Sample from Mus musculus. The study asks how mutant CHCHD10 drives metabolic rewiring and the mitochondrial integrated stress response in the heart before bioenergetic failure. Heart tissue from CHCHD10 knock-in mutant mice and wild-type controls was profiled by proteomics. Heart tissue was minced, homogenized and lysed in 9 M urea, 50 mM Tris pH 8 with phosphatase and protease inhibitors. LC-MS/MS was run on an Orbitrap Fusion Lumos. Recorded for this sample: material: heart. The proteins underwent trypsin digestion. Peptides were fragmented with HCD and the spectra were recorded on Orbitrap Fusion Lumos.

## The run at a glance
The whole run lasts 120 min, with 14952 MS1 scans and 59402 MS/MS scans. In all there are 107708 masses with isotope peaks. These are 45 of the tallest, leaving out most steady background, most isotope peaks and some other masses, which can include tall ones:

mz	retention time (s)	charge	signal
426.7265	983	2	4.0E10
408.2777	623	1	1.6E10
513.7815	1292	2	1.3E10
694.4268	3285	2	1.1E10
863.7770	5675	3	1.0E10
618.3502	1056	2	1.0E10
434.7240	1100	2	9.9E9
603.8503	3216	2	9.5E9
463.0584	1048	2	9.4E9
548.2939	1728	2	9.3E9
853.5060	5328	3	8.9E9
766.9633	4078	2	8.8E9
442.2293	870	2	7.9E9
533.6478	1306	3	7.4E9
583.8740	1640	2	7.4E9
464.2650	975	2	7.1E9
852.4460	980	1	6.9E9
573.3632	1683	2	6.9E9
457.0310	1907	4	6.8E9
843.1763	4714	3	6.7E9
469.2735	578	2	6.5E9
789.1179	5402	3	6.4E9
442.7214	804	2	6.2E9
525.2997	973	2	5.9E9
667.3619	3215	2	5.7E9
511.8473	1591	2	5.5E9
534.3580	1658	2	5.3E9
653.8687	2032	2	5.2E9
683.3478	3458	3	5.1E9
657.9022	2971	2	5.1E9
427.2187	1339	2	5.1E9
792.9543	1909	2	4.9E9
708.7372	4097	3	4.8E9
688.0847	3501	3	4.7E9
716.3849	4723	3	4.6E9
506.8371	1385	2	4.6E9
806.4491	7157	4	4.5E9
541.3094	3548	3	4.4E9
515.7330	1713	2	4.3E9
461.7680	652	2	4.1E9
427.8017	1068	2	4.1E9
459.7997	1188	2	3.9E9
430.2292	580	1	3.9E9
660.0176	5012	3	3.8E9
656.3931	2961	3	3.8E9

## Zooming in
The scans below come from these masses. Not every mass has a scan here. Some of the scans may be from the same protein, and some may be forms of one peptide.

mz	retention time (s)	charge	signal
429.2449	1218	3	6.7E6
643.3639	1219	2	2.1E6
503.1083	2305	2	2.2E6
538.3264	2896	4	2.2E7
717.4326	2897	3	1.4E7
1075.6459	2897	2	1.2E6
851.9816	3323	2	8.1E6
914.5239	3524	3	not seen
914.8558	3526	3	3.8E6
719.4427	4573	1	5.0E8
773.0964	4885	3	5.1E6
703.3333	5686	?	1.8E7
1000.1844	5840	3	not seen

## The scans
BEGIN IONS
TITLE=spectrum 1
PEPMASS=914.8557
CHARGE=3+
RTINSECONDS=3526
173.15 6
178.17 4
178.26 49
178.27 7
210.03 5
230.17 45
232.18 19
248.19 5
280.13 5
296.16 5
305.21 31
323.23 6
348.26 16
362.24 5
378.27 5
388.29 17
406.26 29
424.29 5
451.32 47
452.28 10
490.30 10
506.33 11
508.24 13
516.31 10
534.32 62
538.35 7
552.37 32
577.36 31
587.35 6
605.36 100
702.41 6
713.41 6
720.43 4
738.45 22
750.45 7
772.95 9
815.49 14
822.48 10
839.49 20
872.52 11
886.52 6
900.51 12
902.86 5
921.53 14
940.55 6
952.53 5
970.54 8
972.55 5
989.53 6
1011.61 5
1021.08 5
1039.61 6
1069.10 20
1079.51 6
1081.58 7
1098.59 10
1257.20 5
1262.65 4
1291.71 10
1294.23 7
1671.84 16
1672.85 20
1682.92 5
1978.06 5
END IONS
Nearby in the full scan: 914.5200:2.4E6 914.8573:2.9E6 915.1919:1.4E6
Candidate: [TMTpro]-TQAPPTPDK[TMTpro]VQMTWTK[TMTpro] via the M+1 peak (very strong, 99%)
Annotation: internal PPT = 296.16, cleaved tag = 305.21, a1 = 378.27, b1 = 406.26, y1 = 451.32, a2 = 506.33, internal PPTPD = 508.24, b2-H2O = 516.31, b2 = 534.32, y2 = 552.37, a3 = 577.36, b3-H2O = 587.35, b3 = 605.36, b4 = 702.41, y3-H2O = 720.43, y3 = 738.45, b9^2+ = 772.95, y8^2+ = 815.49, b10^2+ = 822.48, y4 = 839.49, a6 = 872.52, b11^2+ = 886.52, b6 = 900.51, y10^2+ = 921.53, internal PPTPDK[TMTpro] = 940.55, y5-H2O = 952.53, y5 = 970.54, y13^2+ = 1069.10, y6 = 1098.59

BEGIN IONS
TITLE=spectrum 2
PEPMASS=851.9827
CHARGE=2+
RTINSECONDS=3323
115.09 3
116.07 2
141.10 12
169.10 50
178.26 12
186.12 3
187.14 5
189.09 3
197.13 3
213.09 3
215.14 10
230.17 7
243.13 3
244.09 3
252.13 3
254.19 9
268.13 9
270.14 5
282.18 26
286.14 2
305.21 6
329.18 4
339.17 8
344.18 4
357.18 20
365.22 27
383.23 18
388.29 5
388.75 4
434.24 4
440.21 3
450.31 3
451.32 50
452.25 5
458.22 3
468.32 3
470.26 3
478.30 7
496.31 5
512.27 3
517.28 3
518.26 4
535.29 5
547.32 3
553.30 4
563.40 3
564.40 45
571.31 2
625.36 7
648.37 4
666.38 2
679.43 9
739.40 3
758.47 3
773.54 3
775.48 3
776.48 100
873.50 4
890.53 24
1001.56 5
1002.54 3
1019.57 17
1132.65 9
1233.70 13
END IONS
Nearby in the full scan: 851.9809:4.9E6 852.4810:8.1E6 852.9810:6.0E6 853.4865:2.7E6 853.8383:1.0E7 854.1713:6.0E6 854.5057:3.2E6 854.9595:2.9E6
Candidate: STPAITLENPDIK[TMTpro] (very strong, 99%)
Annotation: internal PA-CO = 141.10, internal PA = 169.10, internal IT-CO = 187.14, b2 = 189.09, internal IT-H2O = 197.13, internal PD = 213.09, internal IT = 215.14, internal LE = 243.13, internal EN = 244.09, internal TPA-H2O = 252.13, b3-H2O = 268.13, internal TPA = 270.14, internal PAI = 282.18, b3 = 286.14, cleaved tag = 305.21, a4 = 329.18, b4-H2O = 339.17, internal TLE = 344.18, b4 = 357.18, internal TPAI = 383.23, internal NPDI = 440.21, y1 = 451.32, b5-H2O = 452.25, internal TLEN = 458.22, b5 = 470.26, internal PAITL = 496.31, b6-H2O = 553.30, y2 = 564.40, b6 = 571.31, internal PAITLE = 625.36, b7-H2O = 666.38, y3 = 679.43, y4-H2O = 758.47, y4 = 776.48, y5-NH3 = 873.50, y5 = 890.53, y6-H2O = 1001.56, y6-NH3 = 1002.54, y6 = 1019.57, y7 = 1132.65, y8 = 1233.70

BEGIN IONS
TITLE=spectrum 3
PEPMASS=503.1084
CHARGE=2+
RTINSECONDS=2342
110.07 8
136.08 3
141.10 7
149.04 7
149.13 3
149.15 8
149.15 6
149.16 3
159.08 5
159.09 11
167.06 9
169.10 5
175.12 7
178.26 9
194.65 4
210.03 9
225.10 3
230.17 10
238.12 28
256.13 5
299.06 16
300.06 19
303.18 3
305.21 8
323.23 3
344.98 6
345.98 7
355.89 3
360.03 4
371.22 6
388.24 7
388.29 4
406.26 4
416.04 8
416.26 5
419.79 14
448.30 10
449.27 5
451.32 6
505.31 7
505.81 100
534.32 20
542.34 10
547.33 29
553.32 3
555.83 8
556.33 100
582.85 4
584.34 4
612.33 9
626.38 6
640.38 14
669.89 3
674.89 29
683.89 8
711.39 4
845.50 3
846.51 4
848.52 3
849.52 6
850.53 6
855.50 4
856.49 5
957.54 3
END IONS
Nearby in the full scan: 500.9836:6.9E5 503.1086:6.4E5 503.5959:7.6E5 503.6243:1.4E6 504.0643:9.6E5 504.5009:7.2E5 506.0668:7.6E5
Candidate: no reliable match
Part of the spectrum fits: [TMTpro]-SGYWASHLAGR [z=3] - y1 = 175.12, y3 = 303.18, y4 = 416.26, b2 = 449.27, y5 = 553.32, b3 = 612.33, y7 = 711.39

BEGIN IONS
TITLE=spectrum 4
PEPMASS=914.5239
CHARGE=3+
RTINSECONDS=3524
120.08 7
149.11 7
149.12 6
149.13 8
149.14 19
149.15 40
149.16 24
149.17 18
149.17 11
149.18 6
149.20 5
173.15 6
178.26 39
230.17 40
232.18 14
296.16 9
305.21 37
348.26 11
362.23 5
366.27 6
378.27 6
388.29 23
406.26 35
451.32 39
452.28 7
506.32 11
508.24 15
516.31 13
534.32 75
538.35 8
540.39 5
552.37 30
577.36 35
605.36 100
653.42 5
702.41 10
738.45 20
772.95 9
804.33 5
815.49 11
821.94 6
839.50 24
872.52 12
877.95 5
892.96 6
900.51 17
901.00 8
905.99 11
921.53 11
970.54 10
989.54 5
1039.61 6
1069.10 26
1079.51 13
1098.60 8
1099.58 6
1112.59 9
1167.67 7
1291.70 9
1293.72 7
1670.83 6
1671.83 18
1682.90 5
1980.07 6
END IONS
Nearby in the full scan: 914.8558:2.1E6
Candidate: [TMTpro]-TQAPPTPDK[TMTpro]VQMTWTK[TMTpro] (very strong, 99%)
Annotation: internal PPT = 296.16, cleaved tag = 305.21, a1 = 378.27, b1 = 406.26, y1 = 451.32, a2 = 506.32, internal PPTPD = 508.24, b2-H2O = 516.31, b2 = 534.32, y2 = 552.37, a3 = 577.36, b3 = 605.36, b4 = 702.41, y3 = 738.45, b9^2+ = 772.95, y8^2+ = 815.49, y4 = 839.50, a6 = 872.52, b6 = 900.51, y10^2+ = 921.53, y5 = 970.54, y13^2+ = 1069.10, y6 = 1098.60, b8 = 1112.59

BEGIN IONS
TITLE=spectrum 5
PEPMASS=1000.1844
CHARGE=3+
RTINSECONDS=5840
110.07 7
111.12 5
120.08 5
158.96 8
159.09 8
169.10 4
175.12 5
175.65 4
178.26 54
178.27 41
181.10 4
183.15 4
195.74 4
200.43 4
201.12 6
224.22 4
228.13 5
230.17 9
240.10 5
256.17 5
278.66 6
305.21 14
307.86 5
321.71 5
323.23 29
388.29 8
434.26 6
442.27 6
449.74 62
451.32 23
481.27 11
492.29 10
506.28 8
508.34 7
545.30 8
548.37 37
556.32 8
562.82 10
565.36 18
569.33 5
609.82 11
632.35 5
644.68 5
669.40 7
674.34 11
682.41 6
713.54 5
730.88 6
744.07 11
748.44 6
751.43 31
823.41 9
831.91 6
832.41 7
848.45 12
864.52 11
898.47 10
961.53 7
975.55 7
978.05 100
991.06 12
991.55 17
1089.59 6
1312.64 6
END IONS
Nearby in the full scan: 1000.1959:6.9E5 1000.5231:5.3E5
Candidate: no confident match

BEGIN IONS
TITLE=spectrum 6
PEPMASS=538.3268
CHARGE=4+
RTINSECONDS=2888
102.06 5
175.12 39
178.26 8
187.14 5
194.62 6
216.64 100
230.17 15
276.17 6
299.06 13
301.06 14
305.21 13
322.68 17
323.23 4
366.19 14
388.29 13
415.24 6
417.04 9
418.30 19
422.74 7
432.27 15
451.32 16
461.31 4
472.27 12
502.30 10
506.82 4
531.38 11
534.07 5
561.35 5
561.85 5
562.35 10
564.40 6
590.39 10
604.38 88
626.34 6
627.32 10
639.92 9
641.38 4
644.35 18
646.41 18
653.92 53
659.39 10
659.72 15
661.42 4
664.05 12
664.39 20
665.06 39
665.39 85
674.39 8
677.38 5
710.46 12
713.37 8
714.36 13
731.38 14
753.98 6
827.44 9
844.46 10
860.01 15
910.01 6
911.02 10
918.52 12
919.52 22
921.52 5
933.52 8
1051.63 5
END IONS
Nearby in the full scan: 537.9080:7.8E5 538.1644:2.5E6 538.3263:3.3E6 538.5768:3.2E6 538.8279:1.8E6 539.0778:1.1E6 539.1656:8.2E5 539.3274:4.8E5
Candidate: [TMTpro]-LIDK[TMTpro]EVISPDTRR (very strong, 99%)
Annotation: E immonium = 102.06, y1 = 175.12, y3^2+ = 216.64, cleaved tag = 305.21, y5^2+ = 322.68, y6^2+ = 366.19, y3-NH3 = 415.24, b1 = 418.30, y7^2+ = 422.74, y3 = 432.27, y8^2+ = 472.27, y10^3+ = 502.30, b2 = 531.38, prec-NH3^4+ = 534.07, internal K[TMTpro]E = 562.35, b5^2+ = 604.38, y5-H2O = 626.34, y5-NH3 = 627.32, y5 = 644.35, b3 = 646.41, b6^2+ = 653.92, internal IDK[TMTpro] = 661.42, internal DK[TMTpro]E = 677.38, b7^2+ = 710.46, y6-H2O = 713.37, y6-NH3 = 714.36, y6 = 731.38, b8^2+ = 753.98, y7-NH3 = 827.44, y7 = 844.46, b10^2+ = 860.01

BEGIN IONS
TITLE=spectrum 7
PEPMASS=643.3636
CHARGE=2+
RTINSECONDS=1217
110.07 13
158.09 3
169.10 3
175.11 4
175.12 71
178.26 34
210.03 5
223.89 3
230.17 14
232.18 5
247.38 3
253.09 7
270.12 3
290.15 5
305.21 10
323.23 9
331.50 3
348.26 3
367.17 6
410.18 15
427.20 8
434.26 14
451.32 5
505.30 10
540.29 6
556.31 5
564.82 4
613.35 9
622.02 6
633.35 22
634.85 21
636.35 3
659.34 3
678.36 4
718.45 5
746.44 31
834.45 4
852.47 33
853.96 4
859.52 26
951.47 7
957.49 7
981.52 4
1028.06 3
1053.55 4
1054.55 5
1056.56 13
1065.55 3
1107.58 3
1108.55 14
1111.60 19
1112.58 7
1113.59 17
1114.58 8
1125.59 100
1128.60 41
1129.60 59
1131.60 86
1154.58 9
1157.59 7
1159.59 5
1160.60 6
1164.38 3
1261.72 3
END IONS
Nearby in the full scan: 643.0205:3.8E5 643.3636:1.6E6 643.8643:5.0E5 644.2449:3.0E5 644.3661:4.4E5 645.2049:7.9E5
Candidate: [TMTpro]-EAQLIHDR (very strong, 99%)
Annotation: H immonium = 110.07, y1-NH3 = 158.09, y1 = 175.12, y2 = 290.15, cleaved tag = 305.21, y3-NH3 = 410.18, y3 = 427.20, b1 = 434.26, b2 = 505.30, y4 = 540.29, b7^2+ = 556.31, b3 = 633.35, prec-NH3^2+ = 634.85, y5-NH3 = 636.35, a4 = 718.45, b4 = 746.44, y7 = 852.47, b5 = 859.52, b7 = 1111.60

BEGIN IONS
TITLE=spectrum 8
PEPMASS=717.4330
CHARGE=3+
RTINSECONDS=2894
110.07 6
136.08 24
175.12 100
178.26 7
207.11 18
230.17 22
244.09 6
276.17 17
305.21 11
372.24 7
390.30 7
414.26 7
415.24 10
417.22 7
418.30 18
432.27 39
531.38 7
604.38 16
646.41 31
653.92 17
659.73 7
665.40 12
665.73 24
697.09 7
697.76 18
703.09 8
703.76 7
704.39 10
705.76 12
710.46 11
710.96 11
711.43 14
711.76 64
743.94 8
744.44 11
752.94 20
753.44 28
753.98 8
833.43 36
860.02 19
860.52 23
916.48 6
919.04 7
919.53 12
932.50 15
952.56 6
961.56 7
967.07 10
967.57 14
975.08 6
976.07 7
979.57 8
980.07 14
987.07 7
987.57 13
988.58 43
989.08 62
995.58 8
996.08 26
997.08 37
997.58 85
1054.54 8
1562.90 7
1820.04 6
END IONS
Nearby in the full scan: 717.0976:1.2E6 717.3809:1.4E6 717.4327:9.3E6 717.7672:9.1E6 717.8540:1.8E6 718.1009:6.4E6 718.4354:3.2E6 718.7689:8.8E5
The same neutral mass as scan 6, at another charge and at about the same time. Recurring here: that scan's b3, b5^2+, b6^2+, b7^2+, b8^2+, b10^2+, y1 and y3.
Candidate: [TMTpro]-LIDK[TMTpro]EVISPDTRR (very strong, 99%)
Annotation: y1 = 175.12, cleaved tag = 305.21, a1 = 390.30, y3-H2O = 414.26, y3-NH3 = 415.24, b1 = 418.30, y3 = 432.27, b2 = 531.38, b5^2+ = 604.38, b3 = 646.41, b6^2+ = 653.92, b7^2+ = 710.46, b7^2+ isotope = 710.96, prec-H2O^3+ = 711.43, prec-NH3^3+ = 711.76, y10-H2O^2+ = 743.94, y10-H2O^2+ isotope = 744.44, y10^2+ = 752.94, y10^2+ isotope = 753.44, b8^2+ = 753.98, b10^2+ = 860.02, b10^2+ isotope = 860.52, b12-NH3^2+ = 980.07

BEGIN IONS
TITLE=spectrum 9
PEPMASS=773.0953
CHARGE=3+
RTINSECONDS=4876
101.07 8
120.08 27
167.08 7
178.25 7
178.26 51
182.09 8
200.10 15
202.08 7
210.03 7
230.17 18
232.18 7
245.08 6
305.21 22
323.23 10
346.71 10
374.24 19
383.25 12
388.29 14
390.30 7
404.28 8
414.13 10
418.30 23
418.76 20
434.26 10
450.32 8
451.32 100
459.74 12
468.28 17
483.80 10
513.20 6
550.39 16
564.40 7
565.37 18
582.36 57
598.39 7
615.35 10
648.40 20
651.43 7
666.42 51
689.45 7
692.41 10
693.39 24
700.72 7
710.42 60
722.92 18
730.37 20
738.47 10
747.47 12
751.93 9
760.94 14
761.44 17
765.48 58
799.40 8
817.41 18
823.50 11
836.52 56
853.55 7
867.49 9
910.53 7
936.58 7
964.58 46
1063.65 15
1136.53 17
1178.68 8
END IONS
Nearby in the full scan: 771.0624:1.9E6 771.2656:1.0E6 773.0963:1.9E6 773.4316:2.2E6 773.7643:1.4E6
Candidate: [TMTpro]-IFTVAQVDDNSIQMK[TMTpro] (very strong, 99%)
Annotation: Q immonium = 101.07, F immonium = 120.08, internal AQ = 200.10, internal NS = 202.08, cleaved tag = 305.21, a1 = 390.30, b1 = 418.30, y1 = 451.32, b2 = 565.37, y2 = 582.36, b3-H2O = 648.40, b3 = 666.42, y3-H2O = 692.41, y3-NH3 = 693.39, y3 = 710.42, b4-H2O = 747.47, b4 = 765.48, y4 = 823.50, b5 = 836.52, y5 = 910.53, a6 = 936.58, b6 = 964.58, b7 = 1063.65, b8 = 1178.68

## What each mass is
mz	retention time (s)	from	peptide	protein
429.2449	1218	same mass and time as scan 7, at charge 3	[TMTpro]-EAQLIHDR	Slc12a7
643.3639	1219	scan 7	[TMTpro]-EAQLIHDR	Slc12a7
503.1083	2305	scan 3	no label	-
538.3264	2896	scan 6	[TMTpro]-LIDK[TMTpro]EVISPDTRR	Cyb5r3
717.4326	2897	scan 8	[TMTpro]-LIDK[TMTpro]EVISPDTRR	Cyb5r3
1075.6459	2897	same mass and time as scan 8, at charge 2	[TMTpro]-LIDK[TMTpro]EVISPDTRR	Cyb5r3
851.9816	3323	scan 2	STPAITLENPDIK[TMTpro]	Cyb5r3
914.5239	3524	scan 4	[TMTpro]-TQAPPTPDK[TMTpro]VQMTWTK[TMTpro]	Slc12a7
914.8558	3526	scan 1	[TMTpro]-TQAPPTPDK[TMTpro]VQMTWTK[TMTpro] via the M+1 peak	Slc12a7
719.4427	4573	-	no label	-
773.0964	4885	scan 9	[TMTpro]-IFTVAQVDDNSIQMK[TMTpro]	Slc12a7
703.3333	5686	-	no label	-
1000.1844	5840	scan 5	no label	-

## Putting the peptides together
- Scans 1, 4, 7 and 9: 3 peptides of Solute carrier family 12 member 7 (Slc12a7, Q9WVL3). These scans cover residues 878-892, 949-956 and 968-983 of its 1083 residues.
- Scans 2, 6 and 8: 2 peptides of NADH-cytochrome b5 reductase 3 (Cyb5r3, Q9DCN2). These scans cover residues 30-42 and 47-59 of its 301 residues.